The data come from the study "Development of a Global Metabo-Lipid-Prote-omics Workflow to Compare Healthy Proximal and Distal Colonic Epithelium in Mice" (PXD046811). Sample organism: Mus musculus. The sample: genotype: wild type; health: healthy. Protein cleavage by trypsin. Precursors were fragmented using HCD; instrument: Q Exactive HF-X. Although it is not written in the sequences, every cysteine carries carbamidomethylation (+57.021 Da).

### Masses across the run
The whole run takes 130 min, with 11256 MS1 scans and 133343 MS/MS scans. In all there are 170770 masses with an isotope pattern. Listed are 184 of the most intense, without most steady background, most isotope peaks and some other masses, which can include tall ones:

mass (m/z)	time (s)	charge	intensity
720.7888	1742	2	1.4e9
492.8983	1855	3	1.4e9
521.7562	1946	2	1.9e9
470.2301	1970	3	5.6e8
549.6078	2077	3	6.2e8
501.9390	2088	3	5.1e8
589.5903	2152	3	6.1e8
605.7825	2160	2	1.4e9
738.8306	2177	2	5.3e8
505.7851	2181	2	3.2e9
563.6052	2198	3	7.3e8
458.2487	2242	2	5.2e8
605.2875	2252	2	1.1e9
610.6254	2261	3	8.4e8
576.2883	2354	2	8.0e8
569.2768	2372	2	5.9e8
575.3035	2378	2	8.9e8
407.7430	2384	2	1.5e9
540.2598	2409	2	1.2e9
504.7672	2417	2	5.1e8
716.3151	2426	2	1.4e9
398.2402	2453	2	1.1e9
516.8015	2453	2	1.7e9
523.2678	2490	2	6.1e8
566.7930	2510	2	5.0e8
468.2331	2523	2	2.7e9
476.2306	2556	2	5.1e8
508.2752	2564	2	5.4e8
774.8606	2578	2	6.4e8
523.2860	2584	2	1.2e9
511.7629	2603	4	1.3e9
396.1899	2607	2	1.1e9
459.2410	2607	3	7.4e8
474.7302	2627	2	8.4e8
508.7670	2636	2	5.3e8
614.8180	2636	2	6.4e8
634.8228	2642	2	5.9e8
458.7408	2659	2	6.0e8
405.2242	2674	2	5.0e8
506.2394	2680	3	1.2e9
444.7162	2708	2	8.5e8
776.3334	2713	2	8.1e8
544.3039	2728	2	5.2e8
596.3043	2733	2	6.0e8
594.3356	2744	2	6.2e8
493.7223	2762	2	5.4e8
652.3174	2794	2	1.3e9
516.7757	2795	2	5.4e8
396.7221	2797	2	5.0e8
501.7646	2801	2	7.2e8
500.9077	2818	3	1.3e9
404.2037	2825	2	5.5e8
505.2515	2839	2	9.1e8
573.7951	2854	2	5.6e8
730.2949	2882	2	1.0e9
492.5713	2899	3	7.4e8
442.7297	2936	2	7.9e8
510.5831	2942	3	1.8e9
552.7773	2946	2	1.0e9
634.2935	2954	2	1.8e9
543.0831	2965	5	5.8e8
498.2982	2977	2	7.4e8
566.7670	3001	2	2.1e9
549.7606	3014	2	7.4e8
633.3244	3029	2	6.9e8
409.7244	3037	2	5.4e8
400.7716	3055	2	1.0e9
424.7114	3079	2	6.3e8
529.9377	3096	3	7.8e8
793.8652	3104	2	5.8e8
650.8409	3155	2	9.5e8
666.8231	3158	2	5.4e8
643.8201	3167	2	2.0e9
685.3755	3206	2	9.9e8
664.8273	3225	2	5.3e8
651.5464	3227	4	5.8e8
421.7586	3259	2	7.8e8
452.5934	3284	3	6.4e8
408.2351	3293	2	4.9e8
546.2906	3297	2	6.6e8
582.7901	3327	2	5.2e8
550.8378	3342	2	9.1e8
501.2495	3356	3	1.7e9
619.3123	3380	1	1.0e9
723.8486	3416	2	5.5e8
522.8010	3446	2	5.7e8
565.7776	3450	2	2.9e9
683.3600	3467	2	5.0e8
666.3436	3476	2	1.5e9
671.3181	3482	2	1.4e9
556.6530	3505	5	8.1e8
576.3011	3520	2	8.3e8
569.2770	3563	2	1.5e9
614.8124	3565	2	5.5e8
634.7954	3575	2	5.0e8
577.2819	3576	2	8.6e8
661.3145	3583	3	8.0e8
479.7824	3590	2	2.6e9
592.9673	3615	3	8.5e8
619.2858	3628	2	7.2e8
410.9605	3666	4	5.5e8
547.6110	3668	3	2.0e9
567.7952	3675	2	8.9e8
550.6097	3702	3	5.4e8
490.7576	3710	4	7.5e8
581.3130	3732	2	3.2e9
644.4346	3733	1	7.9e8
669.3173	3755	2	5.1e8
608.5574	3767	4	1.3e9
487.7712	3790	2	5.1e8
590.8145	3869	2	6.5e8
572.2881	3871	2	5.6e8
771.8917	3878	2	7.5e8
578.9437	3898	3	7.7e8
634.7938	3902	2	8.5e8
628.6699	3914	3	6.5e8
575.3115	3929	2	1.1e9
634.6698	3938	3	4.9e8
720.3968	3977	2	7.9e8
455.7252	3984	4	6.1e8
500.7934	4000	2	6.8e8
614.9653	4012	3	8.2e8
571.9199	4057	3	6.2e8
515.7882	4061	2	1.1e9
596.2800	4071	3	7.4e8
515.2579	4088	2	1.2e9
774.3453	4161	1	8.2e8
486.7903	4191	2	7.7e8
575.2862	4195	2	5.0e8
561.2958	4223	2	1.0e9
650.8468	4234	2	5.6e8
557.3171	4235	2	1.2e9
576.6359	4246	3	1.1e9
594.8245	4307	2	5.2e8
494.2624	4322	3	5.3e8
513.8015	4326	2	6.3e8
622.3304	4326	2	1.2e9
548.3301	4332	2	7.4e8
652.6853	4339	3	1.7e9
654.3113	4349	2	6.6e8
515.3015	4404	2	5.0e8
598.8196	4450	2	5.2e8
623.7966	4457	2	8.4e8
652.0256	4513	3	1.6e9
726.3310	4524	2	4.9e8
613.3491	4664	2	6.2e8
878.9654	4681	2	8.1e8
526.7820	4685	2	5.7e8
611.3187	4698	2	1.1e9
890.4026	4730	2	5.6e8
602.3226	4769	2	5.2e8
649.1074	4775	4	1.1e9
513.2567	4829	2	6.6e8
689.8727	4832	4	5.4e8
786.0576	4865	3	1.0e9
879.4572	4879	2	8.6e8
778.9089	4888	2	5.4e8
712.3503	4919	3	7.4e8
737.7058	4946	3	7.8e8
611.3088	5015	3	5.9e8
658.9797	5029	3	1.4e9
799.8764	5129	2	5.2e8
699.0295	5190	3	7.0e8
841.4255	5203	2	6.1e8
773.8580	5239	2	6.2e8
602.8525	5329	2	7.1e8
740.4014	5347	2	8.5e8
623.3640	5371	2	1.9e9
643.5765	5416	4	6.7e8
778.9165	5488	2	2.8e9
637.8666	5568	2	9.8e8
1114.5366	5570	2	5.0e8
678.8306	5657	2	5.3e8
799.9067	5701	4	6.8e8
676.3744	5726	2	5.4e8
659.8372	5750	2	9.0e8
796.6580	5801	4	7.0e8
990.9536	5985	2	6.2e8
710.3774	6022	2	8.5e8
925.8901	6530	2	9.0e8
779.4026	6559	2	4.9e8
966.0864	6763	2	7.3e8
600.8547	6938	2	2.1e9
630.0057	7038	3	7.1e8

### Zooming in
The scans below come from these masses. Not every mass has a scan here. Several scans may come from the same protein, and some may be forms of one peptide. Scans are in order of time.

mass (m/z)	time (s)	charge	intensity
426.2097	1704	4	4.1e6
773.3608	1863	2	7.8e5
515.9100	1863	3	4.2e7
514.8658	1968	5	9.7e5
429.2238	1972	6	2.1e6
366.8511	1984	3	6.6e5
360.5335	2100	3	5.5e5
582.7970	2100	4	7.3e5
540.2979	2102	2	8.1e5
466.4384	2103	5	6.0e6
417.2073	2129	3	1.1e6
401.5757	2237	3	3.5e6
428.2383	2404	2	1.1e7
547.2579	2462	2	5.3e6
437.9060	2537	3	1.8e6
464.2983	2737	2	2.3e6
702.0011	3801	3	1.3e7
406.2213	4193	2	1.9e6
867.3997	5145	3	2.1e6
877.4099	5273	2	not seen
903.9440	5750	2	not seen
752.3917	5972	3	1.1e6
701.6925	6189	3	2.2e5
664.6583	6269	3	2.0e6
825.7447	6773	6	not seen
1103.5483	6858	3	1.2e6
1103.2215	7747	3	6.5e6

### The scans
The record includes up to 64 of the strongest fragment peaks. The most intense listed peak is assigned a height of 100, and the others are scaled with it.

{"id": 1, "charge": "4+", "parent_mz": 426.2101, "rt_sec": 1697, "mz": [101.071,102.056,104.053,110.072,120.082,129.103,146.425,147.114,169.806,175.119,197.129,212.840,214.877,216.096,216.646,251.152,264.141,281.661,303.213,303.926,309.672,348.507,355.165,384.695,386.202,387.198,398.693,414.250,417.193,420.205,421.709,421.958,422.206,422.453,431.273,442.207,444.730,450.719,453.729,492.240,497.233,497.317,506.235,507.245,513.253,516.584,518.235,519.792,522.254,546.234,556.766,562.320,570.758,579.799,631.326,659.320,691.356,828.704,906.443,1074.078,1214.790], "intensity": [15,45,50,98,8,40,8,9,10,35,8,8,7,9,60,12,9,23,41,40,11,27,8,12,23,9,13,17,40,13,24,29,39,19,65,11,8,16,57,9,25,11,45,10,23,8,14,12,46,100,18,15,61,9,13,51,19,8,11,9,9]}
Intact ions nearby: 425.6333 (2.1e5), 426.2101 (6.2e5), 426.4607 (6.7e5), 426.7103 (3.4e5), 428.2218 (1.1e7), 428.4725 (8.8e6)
Peak identities: y1 at 175.119; y2 at 303.213; y3 at 431.273; y4 at 562.320; y4++ at 281.661; y5 at 691.356; y7 at 906.443; y7++ at 453.729; y8++ at 522.254; y8+++ at 348.507; y9+++ at 386.202; b3 at 417.193; b4 at 546.234; b5 at 659.320; b6++ at 398.693; b7++ at 442.207; b8++ at 506.235; b9++ at 570.758; y3-NH3 at 414.250; y7-H2O++ at 444.730; y8-H2O++ at 513.253; b8-H2O++ at 497.233; a5 at 631.326; precursor-H2O++++ at 421.709; precursor-NH3++++ at 421.958; internal SQ at 216.096; internal LH at 251.152; imm. Q at 101.071; imm. E at 102.056; imm. M at 104.053; imm. H at 110.072; precursor-NH3++++ 13C at 422.206; precursor-NH3++++ 13C2 at 422.453
Peptide: RMEELHSQEMQKR (confident)
From: Splicing factor, proline- and glutamine-rich (Sfpq, Q8VIJ6)

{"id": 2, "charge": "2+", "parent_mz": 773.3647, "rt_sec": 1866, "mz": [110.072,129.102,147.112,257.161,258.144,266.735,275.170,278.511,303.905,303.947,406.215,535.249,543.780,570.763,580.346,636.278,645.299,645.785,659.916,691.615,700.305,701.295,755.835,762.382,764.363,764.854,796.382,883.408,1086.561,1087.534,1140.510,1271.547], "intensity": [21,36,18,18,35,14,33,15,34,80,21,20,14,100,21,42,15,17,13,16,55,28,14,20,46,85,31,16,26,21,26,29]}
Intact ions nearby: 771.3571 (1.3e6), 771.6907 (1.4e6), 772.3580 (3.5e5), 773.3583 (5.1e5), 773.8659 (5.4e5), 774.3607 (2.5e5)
Compared with scan 1, the neutral mass is about 156.10 Da lighter. Shared peaks include that scan's b9++. Shifted by that mass: that scan's y2 to 147.112 (y1 here), y3 to 275.170 (y2 here), y4 to 406.215 (y3 here), y5 to 535.249 (y4 here).
Peak identities: y1 at 147.112; y2 at 275.170; y3 at 406.215; y4 at 535.249; b6 at 796.382; b7 at 883.408; b9 at 1140.510; b9++ at 570.763; b10 at 1271.547; b10++ at 636.278; b11++ at 700.305; y1-H2O at 129.102; y2-H2O at 257.161; y2-NH3 at 258.144; y5-H2O at 645.299; precursor-H2O++ at 764.363; precursor-NH3++ at 764.854; imm. H at 110.072
Peptide: RMEELHSQEMQK (confident)
From: Splicing factor, proline- and glutamine-rich (Sfpq, Q8VIJ6)

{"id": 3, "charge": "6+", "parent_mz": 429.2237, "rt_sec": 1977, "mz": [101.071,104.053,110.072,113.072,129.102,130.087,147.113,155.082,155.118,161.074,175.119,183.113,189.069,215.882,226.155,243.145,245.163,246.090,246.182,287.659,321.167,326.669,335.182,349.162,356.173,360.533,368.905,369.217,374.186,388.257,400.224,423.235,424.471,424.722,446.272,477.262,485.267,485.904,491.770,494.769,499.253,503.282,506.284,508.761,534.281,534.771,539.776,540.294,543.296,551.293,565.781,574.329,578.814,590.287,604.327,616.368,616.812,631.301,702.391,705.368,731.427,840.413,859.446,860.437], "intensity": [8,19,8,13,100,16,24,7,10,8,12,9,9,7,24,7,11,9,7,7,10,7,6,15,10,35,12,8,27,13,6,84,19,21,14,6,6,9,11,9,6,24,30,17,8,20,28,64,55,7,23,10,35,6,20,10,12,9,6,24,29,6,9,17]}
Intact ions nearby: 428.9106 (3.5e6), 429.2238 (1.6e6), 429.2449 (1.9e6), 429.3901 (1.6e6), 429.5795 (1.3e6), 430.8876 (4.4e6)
Peak identities: y1 at 175.119; y4 at 506.284; y6 at 731.427; y9++ at 491.770; y10++ at 540.294; y10+++ at 360.533; y12++ at 604.327; b3 at 243.145; b4 at 374.186; b13++ at 539.776; b15++ at 616.812; b3-H2O++ at 113.072; b4-H2O at 356.173; internal GMG at 246.090; internal PGGH at 349.162; imm. M at 104.053; imm. H at 110.072
Peptide: GGKMPGGPKPGGGPGMGAPGGHPKPPHR (probable)
From: Splicing factor, proline- and glutamine-rich (Sfpq, Q8VIJ6)

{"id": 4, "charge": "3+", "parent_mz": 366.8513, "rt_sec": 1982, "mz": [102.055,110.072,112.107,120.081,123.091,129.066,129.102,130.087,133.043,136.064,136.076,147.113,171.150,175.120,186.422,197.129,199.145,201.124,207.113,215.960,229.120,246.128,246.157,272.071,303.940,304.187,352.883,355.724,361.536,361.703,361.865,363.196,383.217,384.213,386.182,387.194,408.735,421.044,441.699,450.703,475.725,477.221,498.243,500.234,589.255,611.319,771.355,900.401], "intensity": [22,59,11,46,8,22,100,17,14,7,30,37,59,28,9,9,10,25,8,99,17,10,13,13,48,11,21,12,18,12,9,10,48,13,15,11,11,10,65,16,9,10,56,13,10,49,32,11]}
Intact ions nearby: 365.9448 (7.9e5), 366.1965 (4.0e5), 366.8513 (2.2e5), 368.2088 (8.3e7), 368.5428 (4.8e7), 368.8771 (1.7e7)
Peak identities: y1 at 175.120; y2 at 246.157; y3 at 383.217; y4 at 498.243; y5 at 611.319; y6 at 771.355; y6++ at 386.182; y7 at 900.401; y7++ at 450.703; y8++ at 500.234; b2 at 199.145; y7-H2O++ at 441.699; a2 at 171.150; imm. E at 102.055; imm. H at 110.072; imm. C(cam) at 133.043
Peptide: VVECLDHAR (confident)
From: Dual specificity protein kinase CLK3 (Clk3, O35492)

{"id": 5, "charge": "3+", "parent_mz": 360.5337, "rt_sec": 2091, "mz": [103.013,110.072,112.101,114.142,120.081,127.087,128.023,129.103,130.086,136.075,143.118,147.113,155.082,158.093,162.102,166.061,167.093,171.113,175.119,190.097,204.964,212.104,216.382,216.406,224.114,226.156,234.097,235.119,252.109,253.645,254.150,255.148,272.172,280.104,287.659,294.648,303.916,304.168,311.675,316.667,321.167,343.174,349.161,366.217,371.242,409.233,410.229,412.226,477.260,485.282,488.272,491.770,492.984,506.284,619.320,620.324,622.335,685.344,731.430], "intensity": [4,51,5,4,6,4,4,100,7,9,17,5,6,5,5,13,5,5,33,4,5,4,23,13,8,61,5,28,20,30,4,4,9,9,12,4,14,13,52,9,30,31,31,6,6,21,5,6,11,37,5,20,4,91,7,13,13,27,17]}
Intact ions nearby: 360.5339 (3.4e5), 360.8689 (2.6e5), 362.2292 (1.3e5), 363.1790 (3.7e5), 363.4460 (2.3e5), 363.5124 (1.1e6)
Compared with scan 3, the neutral mass is about 1490.72 Da lighter. Recurring here: that scan's y1, y4, y6 and y9++.
Peak identities: y1 at 175.119; y3 at 409.233; y4 at 506.284; y4++ at 253.645; y6 at 731.430; y6++ at 366.217; y9++ at 491.770; b2 at 155.082; b3 at 212.104; b4 at 349.161; b6++ at 287.659; y1-NH3 at 158.093; y4-H2O at 488.272; a2 at 127.087; a4 at 321.167; internal GGH at 252.109; imm. H at 110.072
Peptide: PGGHPKPPHR (confident)
From: Splicing factor, proline- and glutamine-rich (Sfpq, Q8VIJ6)

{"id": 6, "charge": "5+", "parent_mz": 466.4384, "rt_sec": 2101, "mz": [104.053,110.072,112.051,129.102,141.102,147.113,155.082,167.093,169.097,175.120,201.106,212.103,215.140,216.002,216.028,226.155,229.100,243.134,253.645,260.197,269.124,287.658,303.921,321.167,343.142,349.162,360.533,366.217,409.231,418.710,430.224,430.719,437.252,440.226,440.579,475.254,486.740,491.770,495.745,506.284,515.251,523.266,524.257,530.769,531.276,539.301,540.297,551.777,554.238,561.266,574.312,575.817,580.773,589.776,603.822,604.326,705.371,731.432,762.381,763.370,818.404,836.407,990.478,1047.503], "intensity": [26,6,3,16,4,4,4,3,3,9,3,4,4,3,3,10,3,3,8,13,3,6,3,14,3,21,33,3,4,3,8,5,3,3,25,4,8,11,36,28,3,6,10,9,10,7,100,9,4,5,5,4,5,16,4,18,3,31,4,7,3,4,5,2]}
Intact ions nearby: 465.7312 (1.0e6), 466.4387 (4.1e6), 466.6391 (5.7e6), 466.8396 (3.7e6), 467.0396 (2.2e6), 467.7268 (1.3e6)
Against scan 3, the neutral mass is about 242.14 Da lighter. Recurring here: scan 3's y1, y4, y6, y9++, y10++, y10+++ and y12++. Shifted by that mass, divided by the ion's charge: scan 3's b13++ to 418.710 (b10++ here), b15++ to 495.745 (b12++ here).
Peak identities: y1 at 175.120; y3 at 409.231; y4 at 506.284; y4++ at 253.645; y6 at 731.432; y6++ at 366.217; y9++ at 491.770; y10++ at 540.297; y10+++ at 360.533; y11++ at 575.817; y12++ at 604.326; b2 at 229.100; b4 at 343.142; b10 at 836.407; b10++ at 418.710; b12 at 990.478; b12++ at 495.745; b13++ at 561.266; b14++ at 589.776; b10-H2O at 818.404; b12-H2O++ at 486.740; b14-H2O++ at 580.773; a2 at 201.106; internal AP-CO at 141.102; internal PG at 155.082; internal AP at 169.097; internal PGG at 212.103; internal PK at 226.155; internal PGGG at 269.124; internal PGGH at 349.162; internal PGGPK at 437.252; internal PGGHPK at 574.312; imm. M at 104.053; imm. H at 110.072
Peptide: MPGGPKPGGGPGMGAPGGHPKPPHR (confident)
From: Splicing factor, proline- and glutamine-rich (Sfpq, Q8VIJ6)

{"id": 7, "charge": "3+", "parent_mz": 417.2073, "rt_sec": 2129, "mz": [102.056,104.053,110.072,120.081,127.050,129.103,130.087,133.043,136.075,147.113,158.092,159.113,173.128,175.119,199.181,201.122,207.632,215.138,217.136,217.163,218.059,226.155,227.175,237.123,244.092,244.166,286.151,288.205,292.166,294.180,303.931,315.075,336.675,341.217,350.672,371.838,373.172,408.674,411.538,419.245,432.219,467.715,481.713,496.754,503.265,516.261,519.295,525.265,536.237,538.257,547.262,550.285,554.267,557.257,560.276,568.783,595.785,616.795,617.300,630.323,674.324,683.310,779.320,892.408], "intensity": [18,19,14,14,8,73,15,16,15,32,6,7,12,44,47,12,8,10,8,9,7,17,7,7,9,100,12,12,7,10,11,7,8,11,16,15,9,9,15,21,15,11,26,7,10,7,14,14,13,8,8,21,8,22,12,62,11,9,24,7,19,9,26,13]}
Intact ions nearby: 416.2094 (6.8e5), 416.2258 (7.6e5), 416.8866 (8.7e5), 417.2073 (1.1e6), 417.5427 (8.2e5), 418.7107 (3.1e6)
Peak identities: y1 at 175.119; y2 at 288.205; y3 at 419.245; y4 at 550.285; y8++ at 547.262; b4++ at 286.151; b5++ at 350.672; b7++ at 481.713; b8++ at 538.257; y1-NH3 at 158.092; b4-NH3 at 554.267; b5-NH3 at 683.310; precursor-NH3+++ at 411.538; imm. E at 102.056; imm. M at 104.053
Peptide: RREEEMMIR (probable)
From: Splicing factor, proline- and glutamine-rich (Sfpq, Q8VIJ6)

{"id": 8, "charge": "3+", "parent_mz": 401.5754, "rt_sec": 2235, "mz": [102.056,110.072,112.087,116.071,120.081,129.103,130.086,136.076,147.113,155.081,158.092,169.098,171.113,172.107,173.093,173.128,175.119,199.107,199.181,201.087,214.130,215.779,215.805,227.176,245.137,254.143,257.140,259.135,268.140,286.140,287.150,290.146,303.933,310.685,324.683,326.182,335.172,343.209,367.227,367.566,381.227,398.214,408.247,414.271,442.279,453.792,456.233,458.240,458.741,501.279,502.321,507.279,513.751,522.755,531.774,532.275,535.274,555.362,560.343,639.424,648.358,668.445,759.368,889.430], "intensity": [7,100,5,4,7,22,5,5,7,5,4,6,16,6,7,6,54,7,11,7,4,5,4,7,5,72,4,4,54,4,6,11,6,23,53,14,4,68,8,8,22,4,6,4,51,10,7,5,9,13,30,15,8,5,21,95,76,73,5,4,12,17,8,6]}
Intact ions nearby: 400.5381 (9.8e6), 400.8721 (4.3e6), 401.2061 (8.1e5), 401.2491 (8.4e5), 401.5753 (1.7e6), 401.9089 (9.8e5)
Peak identities: y1 at 175.119; y3 at 343.209; y3++ at 172.107; y4 at 442.279; y5 at 555.362; y6 at 668.445; b2 at 214.130; b4 at 398.214; b5 at 535.274; b5++ at 268.140; b6 at 648.358; b6++ at 324.683; b7++ at 381.227; y1-NH3 at 158.092; y3-NH3 at 326.182; b5-H2O++ at 259.135; a5 at 507.279; internal PA at 169.098; internal LL-CO at 199.181; internal LL at 227.176; imm. H at 110.072; imm. R-NH3 at 112.087
Peptide: GRPSHLLVPAR (confident)
From: Gamma-2-syntrophin (Sntg2, Q925E0)

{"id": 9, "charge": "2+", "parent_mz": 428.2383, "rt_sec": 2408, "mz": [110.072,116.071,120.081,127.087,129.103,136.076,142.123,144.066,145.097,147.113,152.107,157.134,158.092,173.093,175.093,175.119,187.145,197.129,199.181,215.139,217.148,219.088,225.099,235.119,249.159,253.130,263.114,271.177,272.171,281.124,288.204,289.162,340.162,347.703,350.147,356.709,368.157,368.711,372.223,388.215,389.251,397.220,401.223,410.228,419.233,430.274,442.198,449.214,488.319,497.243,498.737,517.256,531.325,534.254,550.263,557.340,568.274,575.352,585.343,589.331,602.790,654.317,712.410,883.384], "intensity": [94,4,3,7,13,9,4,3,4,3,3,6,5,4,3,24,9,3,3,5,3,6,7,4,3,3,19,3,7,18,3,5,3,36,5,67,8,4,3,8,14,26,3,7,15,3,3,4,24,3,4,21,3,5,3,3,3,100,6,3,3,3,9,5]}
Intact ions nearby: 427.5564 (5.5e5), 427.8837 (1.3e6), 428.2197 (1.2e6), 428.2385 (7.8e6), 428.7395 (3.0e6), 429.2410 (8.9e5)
Peak identities: y1 at 175.119; y2 at 288.204; y3 at 389.251; y4 at 488.319; y5 at 575.352; y6 at 712.410; y6++ at 356.709; b1 at 144.066; b2 at 281.124; b3 at 368.157; b5 at 568.274; y1-NH3 at 158.092; y2-NH3 at 271.177; y3-NH3 at 372.223; y5-H2O at 557.340; y6-H2O++ at 347.703; b2-H2O at 263.114; b3-H2O at 350.147; b4-H2O at 449.214; b5-H2O at 550.263; a1 at 116.071; a2 at 253.130; a3 at 340.162; precursor-H2O++ at 419.233; internal TL-CO at 187.145; internal TL-H2O at 197.129; internal TL at 215.139; internal HS at 225.099; imm. H at 110.072
Peptide: [Acetyl]-THSVTLR (confident)
From: PDZ and LIM domain protein 4 (Pdlim4, P70271)

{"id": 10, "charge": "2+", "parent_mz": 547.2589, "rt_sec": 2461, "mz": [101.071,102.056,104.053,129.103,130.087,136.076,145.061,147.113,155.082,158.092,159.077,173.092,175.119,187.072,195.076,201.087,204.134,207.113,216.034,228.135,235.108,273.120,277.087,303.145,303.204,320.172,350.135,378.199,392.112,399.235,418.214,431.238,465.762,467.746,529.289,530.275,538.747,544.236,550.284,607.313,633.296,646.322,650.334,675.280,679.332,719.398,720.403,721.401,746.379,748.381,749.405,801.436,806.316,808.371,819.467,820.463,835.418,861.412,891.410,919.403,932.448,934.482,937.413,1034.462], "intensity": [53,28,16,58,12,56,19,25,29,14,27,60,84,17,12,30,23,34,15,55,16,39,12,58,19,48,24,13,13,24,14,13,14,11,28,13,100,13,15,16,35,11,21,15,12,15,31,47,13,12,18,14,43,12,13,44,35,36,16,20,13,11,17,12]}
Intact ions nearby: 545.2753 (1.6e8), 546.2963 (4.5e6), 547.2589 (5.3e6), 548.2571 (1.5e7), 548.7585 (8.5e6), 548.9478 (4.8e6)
Peak identities: y1 at 175.119; y4 at 550.284; y5 at 679.332; y6 at 808.371; y7 at 937.413; b4 at 544.236; b5 at 675.280; b6 at 806.316; b7 at 919.403; y1-NH3 at 158.092; a7 at 891.410; precursor-NH3++ at 538.747; imm. E at 102.056; imm. M at 104.053
Peptide: REEEMMIR (confident)
From: Splicing factor, proline- and glutamine-rich (Sfpq, Q8VIJ6)
Apparently also in the isolation window: YADLSDAANR (2+), giving b2 at 235.108; b3 at 350.135; y4 at 431.238; y6 at 633.296; y7 at 746.379; y8 at 861.412; y9 at 932.448

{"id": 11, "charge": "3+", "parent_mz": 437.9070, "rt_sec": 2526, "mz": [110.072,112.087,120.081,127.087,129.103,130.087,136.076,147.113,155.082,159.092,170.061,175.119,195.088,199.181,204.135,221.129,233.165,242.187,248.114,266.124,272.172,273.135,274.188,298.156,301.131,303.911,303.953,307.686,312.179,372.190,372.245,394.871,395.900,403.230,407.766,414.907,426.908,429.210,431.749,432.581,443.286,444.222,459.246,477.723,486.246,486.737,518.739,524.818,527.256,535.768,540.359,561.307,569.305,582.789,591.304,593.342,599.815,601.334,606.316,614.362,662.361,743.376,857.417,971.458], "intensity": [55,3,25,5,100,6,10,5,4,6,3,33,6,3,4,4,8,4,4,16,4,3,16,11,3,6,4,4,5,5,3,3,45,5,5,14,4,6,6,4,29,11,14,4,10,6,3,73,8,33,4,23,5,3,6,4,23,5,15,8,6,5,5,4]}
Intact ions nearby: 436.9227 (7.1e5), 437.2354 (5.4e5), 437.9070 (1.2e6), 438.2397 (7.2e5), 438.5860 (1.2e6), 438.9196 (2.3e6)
Peak identities: y1 at 175.119; y2 at 312.179; y3 at 459.246; y4 at 606.316; y5 at 743.376; y5++ at 372.190; y6 at 857.417; y6++ at 429.210; y7 at 971.458; y8++ at 535.768; y9++ at 599.815; b2 at 242.187; b9++ at 569.305; y7-NH3++ at 477.723; y8-NH3++ at 527.256; y9-NH3++ at 591.304; imm. H at 110.072; imm. R-NH3 at 112.087; imm. F at 120.081
Peptide: IKVNNHFFHR (confident)
From: Phosphatidylinositol 5-phosphate 4-kinase type-2 gamma (Pip4k2c, Q91XU3)

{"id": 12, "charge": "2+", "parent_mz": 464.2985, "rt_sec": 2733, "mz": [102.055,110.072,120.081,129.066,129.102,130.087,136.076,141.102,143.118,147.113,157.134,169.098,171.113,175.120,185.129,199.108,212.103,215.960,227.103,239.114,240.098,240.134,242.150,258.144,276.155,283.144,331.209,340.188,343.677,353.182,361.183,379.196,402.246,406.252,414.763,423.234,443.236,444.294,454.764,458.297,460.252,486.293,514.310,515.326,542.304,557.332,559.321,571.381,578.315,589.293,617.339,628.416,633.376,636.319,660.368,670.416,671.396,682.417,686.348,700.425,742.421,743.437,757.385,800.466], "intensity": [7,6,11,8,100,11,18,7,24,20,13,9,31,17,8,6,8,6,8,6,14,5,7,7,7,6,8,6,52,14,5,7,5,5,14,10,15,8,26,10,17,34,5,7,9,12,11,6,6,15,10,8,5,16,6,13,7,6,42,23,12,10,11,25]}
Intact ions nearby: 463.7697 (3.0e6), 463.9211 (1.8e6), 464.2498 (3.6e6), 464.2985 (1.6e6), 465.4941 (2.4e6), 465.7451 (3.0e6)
Peak identities: y1 at 147.113; y4 at 458.297; y5 at 571.381; y6 at 700.425; y7++ at 414.763; y1-H2O at 129.102; y1-NH3 at 130.087; y6-H2O at 682.417; y7-NH3++ at 406.252; b3-NH3 at 340.188; imm. E at 102.055
Peptide: VKELPTLK (probable)
From: Phosphatidylinositol 5-phosphate 4-kinase type-2 gamma (Pip4k2c, Q91XU3)
Apparently also in the isolation window: GLAPEVADR (2+), giving b2 at 171.113; y1 at 175.120; b3 at 242.150; y3 at 361.183; y4 at 460.252; y5 at 589.293; y6 at 686.348; y7 at 757.385

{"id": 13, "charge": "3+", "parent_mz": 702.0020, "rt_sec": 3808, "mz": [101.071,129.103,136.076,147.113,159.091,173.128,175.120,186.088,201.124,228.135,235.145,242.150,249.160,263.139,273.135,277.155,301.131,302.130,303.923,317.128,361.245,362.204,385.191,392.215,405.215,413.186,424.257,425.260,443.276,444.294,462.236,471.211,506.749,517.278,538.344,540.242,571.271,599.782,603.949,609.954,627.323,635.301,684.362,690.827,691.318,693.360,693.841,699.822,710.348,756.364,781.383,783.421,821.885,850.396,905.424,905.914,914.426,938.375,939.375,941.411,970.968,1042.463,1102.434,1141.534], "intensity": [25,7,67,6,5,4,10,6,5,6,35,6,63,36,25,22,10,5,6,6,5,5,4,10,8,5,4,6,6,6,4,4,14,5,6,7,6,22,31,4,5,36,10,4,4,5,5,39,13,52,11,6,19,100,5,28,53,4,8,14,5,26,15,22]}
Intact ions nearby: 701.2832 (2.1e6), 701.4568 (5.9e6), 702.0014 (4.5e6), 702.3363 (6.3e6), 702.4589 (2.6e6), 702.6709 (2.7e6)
Peak identities: y1 at 175.120; y7 at 627.323; y8 at 783.421; y8++ at 392.215; y11++ at 506.749; y12 at 1141.534; y12++ at 571.271; y13++ at 599.782; y14++ at 635.301; y15++ at 699.822; y16++ at 756.364; y17++ at 821.885; y18++ at 850.396; y19++ at 914.426; y19+++ at 609.954; y20++ at 970.968; b2 at 277.155; b3 at 405.215; b4 at 462.236; y19-H2O++ at 905.424; y19-NH3++ at 905.914; a2 at 249.160; internal QG at 186.088; internal LQ at 242.150; internal QGM at 317.128; imm. Q at 101.071; imm. Y at 136.076
Peptide: YLQGMLEAGEGGDRPGSGGPR (confident)
From: PDZ and LIM domain protein 4 (Pdlim4, P70271)

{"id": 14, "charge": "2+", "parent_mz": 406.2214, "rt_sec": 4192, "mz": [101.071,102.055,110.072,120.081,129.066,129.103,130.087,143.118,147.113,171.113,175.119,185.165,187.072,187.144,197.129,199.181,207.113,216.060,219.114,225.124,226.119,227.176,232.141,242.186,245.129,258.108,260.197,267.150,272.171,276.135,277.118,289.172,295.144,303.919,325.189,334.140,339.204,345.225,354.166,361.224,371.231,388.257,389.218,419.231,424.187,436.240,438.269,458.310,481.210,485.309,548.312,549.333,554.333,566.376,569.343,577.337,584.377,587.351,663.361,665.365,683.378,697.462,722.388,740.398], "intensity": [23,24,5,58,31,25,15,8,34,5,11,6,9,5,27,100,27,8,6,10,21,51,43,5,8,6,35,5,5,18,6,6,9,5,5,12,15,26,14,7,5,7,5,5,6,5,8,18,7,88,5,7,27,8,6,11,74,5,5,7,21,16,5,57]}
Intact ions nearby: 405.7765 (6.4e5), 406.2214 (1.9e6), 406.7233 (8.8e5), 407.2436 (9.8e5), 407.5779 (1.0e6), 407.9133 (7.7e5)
Peak identities: y1 at 147.113; y2 at 260.197; y4 at 554.333; y5 at 683.378; y6 at 740.398; b2 at 129.066; b3 at 258.108; y1-H2O at 129.103; y1-NH3 at 130.087; y2-H2O at 242.186; y5-H2O at 665.365; y6-H2O at 722.388; a2 at 101.071; internal GEF at 334.140; internal EFF at 424.187; internal GEFF at 481.210; imm. E at 102.055; imm. F at 120.081
Peptide: AGEFFLK (confident)
From: Lipoyl synthase, mitochondrial (Lias, Q99M04)

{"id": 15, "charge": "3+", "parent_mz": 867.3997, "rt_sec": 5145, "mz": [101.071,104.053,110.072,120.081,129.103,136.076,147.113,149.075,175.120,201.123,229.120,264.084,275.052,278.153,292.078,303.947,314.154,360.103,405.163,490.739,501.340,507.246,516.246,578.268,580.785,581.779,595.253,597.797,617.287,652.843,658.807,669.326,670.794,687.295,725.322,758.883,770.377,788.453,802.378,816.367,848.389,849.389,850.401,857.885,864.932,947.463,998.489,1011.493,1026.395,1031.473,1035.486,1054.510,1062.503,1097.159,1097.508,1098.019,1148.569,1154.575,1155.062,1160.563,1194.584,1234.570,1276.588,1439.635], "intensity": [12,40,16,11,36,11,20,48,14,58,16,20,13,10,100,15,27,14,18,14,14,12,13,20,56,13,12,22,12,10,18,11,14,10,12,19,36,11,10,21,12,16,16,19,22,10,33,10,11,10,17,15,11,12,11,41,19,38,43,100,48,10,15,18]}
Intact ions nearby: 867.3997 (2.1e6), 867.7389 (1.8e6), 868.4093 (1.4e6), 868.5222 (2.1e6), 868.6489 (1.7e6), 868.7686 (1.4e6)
Peak identities: y1 at 147.113; y4 at 501.340; y7 at 788.453; y10 at 1160.563; y10++ at 580.785; y19++ at 1054.510; y20++ at 1098.019; y21++ at 1154.575; y22++ at 1234.570; b2 at 292.078; b3 at 405.163; b12++ at 670.794; b13 at 1439.635; y1-H2O at 129.103; a2 at 264.084; imm. Q at 101.071; imm. M at 104.053; imm. H at 110.072
Peptide: MCLSSNGEHPNLVPCDATDLLQK isolated at M+1 (probable)
From: Polypeptide N-acetylgalactosaminyltransferase 3 (Galnt3, P70419)

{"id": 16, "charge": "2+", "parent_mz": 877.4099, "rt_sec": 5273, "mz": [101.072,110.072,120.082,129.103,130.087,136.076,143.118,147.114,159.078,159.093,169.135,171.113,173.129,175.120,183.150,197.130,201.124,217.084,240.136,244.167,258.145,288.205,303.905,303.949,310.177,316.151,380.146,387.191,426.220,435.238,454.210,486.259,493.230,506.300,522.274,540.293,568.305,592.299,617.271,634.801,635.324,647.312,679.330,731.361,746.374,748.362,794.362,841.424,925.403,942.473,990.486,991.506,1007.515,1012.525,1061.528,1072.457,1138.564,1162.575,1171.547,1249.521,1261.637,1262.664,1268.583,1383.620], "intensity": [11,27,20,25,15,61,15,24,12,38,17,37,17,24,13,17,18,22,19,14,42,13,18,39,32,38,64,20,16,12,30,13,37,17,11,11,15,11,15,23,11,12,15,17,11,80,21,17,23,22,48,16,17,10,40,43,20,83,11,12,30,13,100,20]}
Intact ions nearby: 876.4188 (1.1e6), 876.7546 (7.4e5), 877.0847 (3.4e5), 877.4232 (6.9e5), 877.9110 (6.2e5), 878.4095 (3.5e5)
Peak identities: y1 at 175.120; y5 at 592.299; y6 at 679.330; y7 at 794.362; y8 at 925.403; y9 at 1072.457; y10 at 1171.547; y11 at 1268.583; y11++ at 634.801; y12 at 1383.620; b2 at 171.113; b3 at 258.145; b5 at 486.259; b11 at 1162.575; b3-H2O at 240.136; b9-H2O at 942.473; a2 at 143.118; internal SLD at 316.151; internal ASLD at 387.191; imm. Q at 101.072; imm. F at 120.082
Peptide: VASLDPVFMDSQSMAR (probable)
From: Gamma-2-syntrophin (Sntg2, Q925E0)

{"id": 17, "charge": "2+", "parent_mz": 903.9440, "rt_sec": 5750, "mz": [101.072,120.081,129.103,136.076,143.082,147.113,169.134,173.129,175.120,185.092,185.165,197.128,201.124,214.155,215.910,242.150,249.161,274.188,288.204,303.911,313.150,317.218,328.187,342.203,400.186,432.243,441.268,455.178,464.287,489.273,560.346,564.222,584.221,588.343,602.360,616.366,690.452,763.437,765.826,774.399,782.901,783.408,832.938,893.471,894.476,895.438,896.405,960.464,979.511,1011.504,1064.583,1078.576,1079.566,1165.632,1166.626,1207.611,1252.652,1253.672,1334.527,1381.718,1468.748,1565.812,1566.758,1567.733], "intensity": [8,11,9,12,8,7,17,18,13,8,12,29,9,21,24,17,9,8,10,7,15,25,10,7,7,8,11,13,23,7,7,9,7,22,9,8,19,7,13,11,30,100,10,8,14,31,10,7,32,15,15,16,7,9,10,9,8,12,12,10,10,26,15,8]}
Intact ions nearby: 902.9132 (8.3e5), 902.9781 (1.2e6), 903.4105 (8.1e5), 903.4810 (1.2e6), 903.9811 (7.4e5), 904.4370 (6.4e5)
Peak identities: y1 at 175.120; y8 at 1011.504; precursor-NH3++ at 895.438; imm. Q at 101.072; imm. F at 120.081; imm. Y at 136.076
Peptide: CHGNTLLPQFLGMYR (possible)
From: Phosphatidylinositol 5-phosphate 4-kinase type-2 gamma (Pip4k2c, Q91XU3) (or a close relative), if the peptide is right
Apparently also in the isolation window: QLDDEEVSEFALDGLK (2+), giving y1 at 147.113; b2 at 242.150; y3 at 317.218; y4 at 432.243; y6 at 616.366; y7 at 763.437; y9 at 979.511; y10 at 1078.576

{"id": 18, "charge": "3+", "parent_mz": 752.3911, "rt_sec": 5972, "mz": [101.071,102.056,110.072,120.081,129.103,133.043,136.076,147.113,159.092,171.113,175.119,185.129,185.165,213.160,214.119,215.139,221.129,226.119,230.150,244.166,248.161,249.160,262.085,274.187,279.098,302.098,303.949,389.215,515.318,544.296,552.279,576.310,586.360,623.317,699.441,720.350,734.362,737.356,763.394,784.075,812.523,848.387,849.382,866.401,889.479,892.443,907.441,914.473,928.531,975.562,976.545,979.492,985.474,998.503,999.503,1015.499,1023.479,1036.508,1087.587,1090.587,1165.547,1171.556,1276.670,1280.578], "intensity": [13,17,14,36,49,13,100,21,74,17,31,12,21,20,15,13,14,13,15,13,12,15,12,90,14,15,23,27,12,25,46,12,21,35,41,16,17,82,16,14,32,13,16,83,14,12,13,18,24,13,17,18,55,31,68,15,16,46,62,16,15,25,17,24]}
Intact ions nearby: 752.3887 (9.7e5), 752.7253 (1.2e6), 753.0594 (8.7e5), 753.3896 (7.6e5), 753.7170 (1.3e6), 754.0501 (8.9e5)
Peak identities: y1 at 175.119; y2 at 274.187; y3 at 389.215; y4 at 552.279; y5 at 623.317; y6 at 737.356; y7 at 866.401; y8 at 979.492; y9 at 1036.508; y10 at 1165.547; y11 at 1280.578; b2 at 230.150; b5 at 515.318; b6 at 586.360; b7 at 699.441; b8 at 812.523; b12 at 1276.670; y7-H2O at 848.387; y7-NH3 at 849.382; b5-H2O++ at 249.160; internal GL at 171.113; internal AL at 185.129; internal YD at 279.098; internal DEG at 302.098; imm. E at 102.056; imm. Y at 136.076
Peptide: TKTALALLYDEGLENAYDVR (confident)
From: Gamma-2-syntrophin (Sntg2, Q925E0)
Apparently also in the isolation window: HLLGDTNYAWPTAEIAVMGAK (3+), giving y1 at 147.113; y9 at 889.479; b9 at 985.474; y11 at 1087.587; b10 at 1171.556

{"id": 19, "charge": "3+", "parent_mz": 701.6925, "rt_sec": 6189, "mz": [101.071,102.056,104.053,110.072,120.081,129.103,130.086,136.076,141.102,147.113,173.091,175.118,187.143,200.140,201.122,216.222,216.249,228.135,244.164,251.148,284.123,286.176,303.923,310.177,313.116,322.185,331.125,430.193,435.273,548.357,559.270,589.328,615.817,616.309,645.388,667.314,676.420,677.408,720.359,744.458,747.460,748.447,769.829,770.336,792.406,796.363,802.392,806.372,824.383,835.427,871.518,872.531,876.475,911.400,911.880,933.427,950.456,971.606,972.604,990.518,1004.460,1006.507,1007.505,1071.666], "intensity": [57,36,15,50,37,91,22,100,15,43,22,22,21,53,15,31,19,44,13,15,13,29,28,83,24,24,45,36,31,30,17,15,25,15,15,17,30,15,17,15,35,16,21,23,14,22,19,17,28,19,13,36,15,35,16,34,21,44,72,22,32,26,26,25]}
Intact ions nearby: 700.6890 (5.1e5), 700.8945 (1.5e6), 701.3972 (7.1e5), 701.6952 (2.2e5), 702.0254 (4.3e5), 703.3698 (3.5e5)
Peak identities: y1 at 175.118; y2 at 322.185; y3 at 435.273; y4 at 548.357; y5 at 676.420; y6 at 747.460; y8 at 990.518; b5 at 589.328; b8 at 950.456; b8-NH3 at 933.427; imm. Q at 101.071; imm. E at 102.056; imm. M at 104.053; imm. F at 120.081; imm. Y at 136.076
Peptide: KFVDVMTEYNEAQILFR (confident)
From: Syntaxin-2 (Stx2, Q00262)

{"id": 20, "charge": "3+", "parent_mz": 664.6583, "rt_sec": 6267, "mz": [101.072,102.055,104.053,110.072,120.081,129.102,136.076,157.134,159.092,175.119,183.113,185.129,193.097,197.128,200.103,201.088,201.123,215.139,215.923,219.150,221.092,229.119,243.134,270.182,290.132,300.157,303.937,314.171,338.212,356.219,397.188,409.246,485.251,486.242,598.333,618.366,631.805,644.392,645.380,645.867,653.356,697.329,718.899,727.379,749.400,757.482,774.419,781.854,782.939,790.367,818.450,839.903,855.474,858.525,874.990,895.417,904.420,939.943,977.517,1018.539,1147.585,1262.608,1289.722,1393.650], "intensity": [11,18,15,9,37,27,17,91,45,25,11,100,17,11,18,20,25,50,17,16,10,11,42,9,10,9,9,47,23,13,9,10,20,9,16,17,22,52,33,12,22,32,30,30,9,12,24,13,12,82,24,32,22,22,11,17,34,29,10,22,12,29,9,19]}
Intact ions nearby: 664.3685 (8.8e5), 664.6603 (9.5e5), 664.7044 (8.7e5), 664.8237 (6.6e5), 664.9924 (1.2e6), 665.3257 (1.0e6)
Peak identities: y1 at 175.119; y3 at 485.251; y4 at 598.333; y5 at 727.379; y6 at 855.474; y7 at 1018.539; y8 at 1147.585; y9 at 1262.608; y9++ at 631.805; y10 at 1393.650; y10++ at 697.329; y11++ at 790.367; y12++ at 839.903; y13++ at 904.420; y14++ at 939.943; b2 at 185.129; b3 at 314.171; y11-NH3++ at 781.854; y13-H2O++ at 895.417; a2 at 157.134; internal AE at 201.088; internal EV-CO at 201.123; internal EV at 229.119; internal AEV at 300.157; imm. E at 102.055; imm. M at 104.053; imm. F at 120.081; imm. Y at 136.076; imm. W at 159.092
Peptide: LAEVWMDEYKEIFYR (confident)
From: Polypeptide N-acetylgalactosaminyltransferase 3 (Galnt3, P70419)
Apparently also in the isolation window: ELLAQFSSGSLTLPMLKR (3+), giving b2 at 243.134; b3 at 356.219; y5 at 644.392; y6 at 757.482; y7 at 858.525; y12 at 1289.722

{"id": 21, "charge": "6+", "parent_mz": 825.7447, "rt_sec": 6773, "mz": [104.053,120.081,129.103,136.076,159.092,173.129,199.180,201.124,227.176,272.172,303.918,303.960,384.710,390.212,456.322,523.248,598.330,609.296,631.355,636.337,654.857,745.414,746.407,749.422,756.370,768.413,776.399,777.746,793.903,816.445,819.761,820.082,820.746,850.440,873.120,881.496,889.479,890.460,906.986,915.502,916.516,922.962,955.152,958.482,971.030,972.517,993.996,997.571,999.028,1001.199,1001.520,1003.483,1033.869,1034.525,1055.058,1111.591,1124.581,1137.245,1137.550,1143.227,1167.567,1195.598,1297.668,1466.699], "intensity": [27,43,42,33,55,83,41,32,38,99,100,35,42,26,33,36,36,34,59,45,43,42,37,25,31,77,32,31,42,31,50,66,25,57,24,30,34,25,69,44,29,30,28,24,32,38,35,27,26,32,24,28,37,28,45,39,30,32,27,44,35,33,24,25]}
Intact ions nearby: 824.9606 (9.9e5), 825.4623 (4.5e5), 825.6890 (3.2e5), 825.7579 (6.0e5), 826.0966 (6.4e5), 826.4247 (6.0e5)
Peak identities: no ion series assigned
Peptide: no reliable match

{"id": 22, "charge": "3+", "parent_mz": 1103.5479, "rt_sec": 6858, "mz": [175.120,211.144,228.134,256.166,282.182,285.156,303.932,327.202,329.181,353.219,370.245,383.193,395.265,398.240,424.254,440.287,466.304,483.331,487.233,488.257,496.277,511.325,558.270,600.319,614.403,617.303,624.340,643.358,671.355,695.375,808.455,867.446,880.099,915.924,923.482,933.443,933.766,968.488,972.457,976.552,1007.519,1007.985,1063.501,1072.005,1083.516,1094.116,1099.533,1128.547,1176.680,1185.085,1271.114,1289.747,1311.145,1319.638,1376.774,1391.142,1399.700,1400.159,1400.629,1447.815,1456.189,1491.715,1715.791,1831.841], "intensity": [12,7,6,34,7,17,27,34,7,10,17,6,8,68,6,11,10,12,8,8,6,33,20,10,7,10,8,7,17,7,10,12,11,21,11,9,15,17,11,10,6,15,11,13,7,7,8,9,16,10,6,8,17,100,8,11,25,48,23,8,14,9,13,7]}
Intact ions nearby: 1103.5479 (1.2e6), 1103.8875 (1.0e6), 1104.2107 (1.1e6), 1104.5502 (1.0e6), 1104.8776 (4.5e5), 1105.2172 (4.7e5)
Peak identities: y1 at 175.120; y4 at 488.257; y5 at 617.303; y7 at 867.446; y8 at 968.488; y9 at 1099.533; y15 at 1715.791; y16++ at 915.924; y17++ at 972.457; y18++ at 1007.985; y19++ at 1072.005; y20++ at 1128.547; y21++ at 1185.085; y23++ at 1271.114; y24++ at 1319.638; y26++ at 1456.189; y27++ at 1491.715; b3 at 256.166; b4 at 327.202; b5 at 398.240; b6 at 511.325; b7 at 671.355; y19-NH3++ at 1063.501; y25-NH3++ at 1391.142; a5 at 370.245; a6 at 483.331; a7 at 643.358; internal PGDL at 383.193; internal PGDLI at 496.277
Peptide: AALAALCPGDLIQAIN[Deamidated]GESTELMTHLEAQNR (confident)
From: PDZ and LIM domain protein 4 (Pdlim4, P70271)

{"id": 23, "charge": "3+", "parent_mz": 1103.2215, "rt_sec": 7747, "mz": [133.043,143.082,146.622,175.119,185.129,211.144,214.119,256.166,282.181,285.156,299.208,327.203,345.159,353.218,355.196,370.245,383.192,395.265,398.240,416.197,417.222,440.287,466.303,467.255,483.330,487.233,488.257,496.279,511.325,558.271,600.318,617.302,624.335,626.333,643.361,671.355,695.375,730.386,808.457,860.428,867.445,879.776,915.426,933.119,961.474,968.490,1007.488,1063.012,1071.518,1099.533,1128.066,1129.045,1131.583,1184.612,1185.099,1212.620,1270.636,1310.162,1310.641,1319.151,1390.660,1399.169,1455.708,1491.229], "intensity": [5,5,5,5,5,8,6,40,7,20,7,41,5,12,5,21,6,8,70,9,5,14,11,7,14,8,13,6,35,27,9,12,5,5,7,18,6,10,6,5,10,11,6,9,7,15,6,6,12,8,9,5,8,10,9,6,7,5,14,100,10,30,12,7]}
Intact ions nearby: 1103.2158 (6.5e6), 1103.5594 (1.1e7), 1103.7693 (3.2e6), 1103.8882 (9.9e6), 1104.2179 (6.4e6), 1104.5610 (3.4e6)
Relative to scan 22, the neutral mass is about 0.98 Da lighter. The peaks in common include that scan's b6, b7, y1, y4, y5, y7, y8 and y9. Moved by the same mass, divided by the ion's charge: that scan's y16++ to 915.426, y18++ to 1007.488, y19++ to 1071.518, y20++ to 1128.066, y21++ to 1184.612.
Peak identities: y1 at 175.119; y3 at 417.222; y4 at 488.257; y5 at 617.302; y6 at 730.386; y7 at 867.445; y8 at 968.490; y9 at 1099.533; y10 at 1212.620; y16++ at 915.426; y18++ at 1007.488; y19++ at 1071.518; y20++ at 1128.066; y21++ at 1184.612; y23++ at 1270.636; y24++ at 1319.151; y25++ at 1399.169; y26++ at 1455.708; y27++ at 1491.229; b2 at 143.082; b3 at 256.166; b4 at 327.203; b5 at 398.240; b6 at 511.325; b7 at 671.355; y19-NH3++ at 1063.012; y24-NH3++ at 1310.641; y25-NH3++ at 1390.660; a4 at 299.208; a5 at 370.245; a6 at 483.330; a7 at 643.361; internal AL at 185.129; internal ING at 285.156; internal ALC at 345.159; internal PGDL at 383.192; internal AALC at 416.197; internal PGDLI at 496.279; internal PGDLIQ at 624.335; imm. C(cam) at 133.043
Peptide: AALAALCPGDLIQAINGESTELMTHLEAQNR (confident)
From: PDZ and LIM domain protein 4 (Pdlim4, P70271)

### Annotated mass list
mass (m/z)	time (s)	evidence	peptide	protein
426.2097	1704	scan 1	RMEELHSQEMQKR	Sfpq
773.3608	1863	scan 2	RMEELHSQEMQK	Sfpq
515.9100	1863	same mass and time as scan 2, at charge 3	RMEELHSQEMQK	Sfpq
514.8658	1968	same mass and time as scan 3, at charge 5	GGKMPGGPKPGGGPGMGAPGGHPKPPHR	Sfpq
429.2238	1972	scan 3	GGKMPGGPKPGGGPGMGAPGGHPKPPHR	Sfpq
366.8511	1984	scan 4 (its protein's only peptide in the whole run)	VVECLDHAR	Clk3 (rests on one peptide)
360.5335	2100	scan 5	PGGHPKPPHR	Sfpq
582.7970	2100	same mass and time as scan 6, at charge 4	MPGGPKPGGGPGMGAPGGHPKPPHR	Sfpq
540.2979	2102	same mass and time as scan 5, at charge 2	PGGHPKPPHR	Sfpq
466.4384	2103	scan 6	MPGGPKPGGGPGMGAPGGHPKPPHR	Sfpq
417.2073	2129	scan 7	RREEEMMIR	Sfpq
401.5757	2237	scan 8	GRPSHLLVPAR	Sntg2
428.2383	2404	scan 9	[Acetyl]-THSVTLR	Pdlim4
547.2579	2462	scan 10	REEEMMIR	Sfpq
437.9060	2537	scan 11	IKVNNHFFHR	Pip4k2c
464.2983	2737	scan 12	VKELPTLK	Pip4k2c
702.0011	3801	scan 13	YLQGMLEAGEGGDRPGSGGPR	Pdlim4
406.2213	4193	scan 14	AGEFFLK	Lias
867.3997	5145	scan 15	MCLSSNGEHPNLVPCDATDLLQK isolated at M+1	Galnt3
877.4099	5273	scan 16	VASLDPVFMDSQSMAR	Sntg2
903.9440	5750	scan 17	CHGNTLLPQFLGMYR (uncertain)	Pip4k2c (or a close relative), if the peptide is right
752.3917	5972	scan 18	TKTALALLYDEGLENAYDVR	Sntg2
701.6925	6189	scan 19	KFVDVMTEYNEAQILFR	Stx2
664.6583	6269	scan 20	LAEVWMDEYKEIFYR	Galnt3
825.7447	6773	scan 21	not assigned	-
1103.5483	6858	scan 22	AALAALCPGDLIQAIN[Deamidated]GESTELMTHLEAQNR	Pdlim4
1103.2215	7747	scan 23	AALAALCPGDLIQAINGESTELMTHLEAQNR	Pdlim4

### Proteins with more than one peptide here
- Scans 1, 2, 3, 5, 6, 7 and 10: 7 peptides of Splicing factor, proline- and glutamine-rich (Sfpq, Q8VIJ6). These scans cover residues 201-228, 540-552 and 565-573 of its 699 residues.
- Scans 8, 16 and 18: 3 peptides of Gamma-2-syntrophin (Sntg2, Q925E0). These scans cover residues 14-44 and 518-533 of its 539 residues.
- Scans 9, 13, 22 and 23: 3 peptides of PDZ and LIM domain protein 4 (Pdlim4, P70271). These scans cover residues 2-8, 38-68 and 213-233 of its 330 residues.
- Scans 11 and 12: 2 peptides of Phosphatidylinositol 5-phosphate 4-kinase type-2 gamma (Pip4k2c, Q91XU3). These scans cover residues 82-91 and 234-241 of its 421 residues. Scan 17 may belong here too.
- Scans 15 and 20: 2 peptides of Polypeptide N-acetylgalactosaminyltransferase 3 (Galnt3, P70419). These scans cover residues 439-453 and 604-626 of its 633 residues.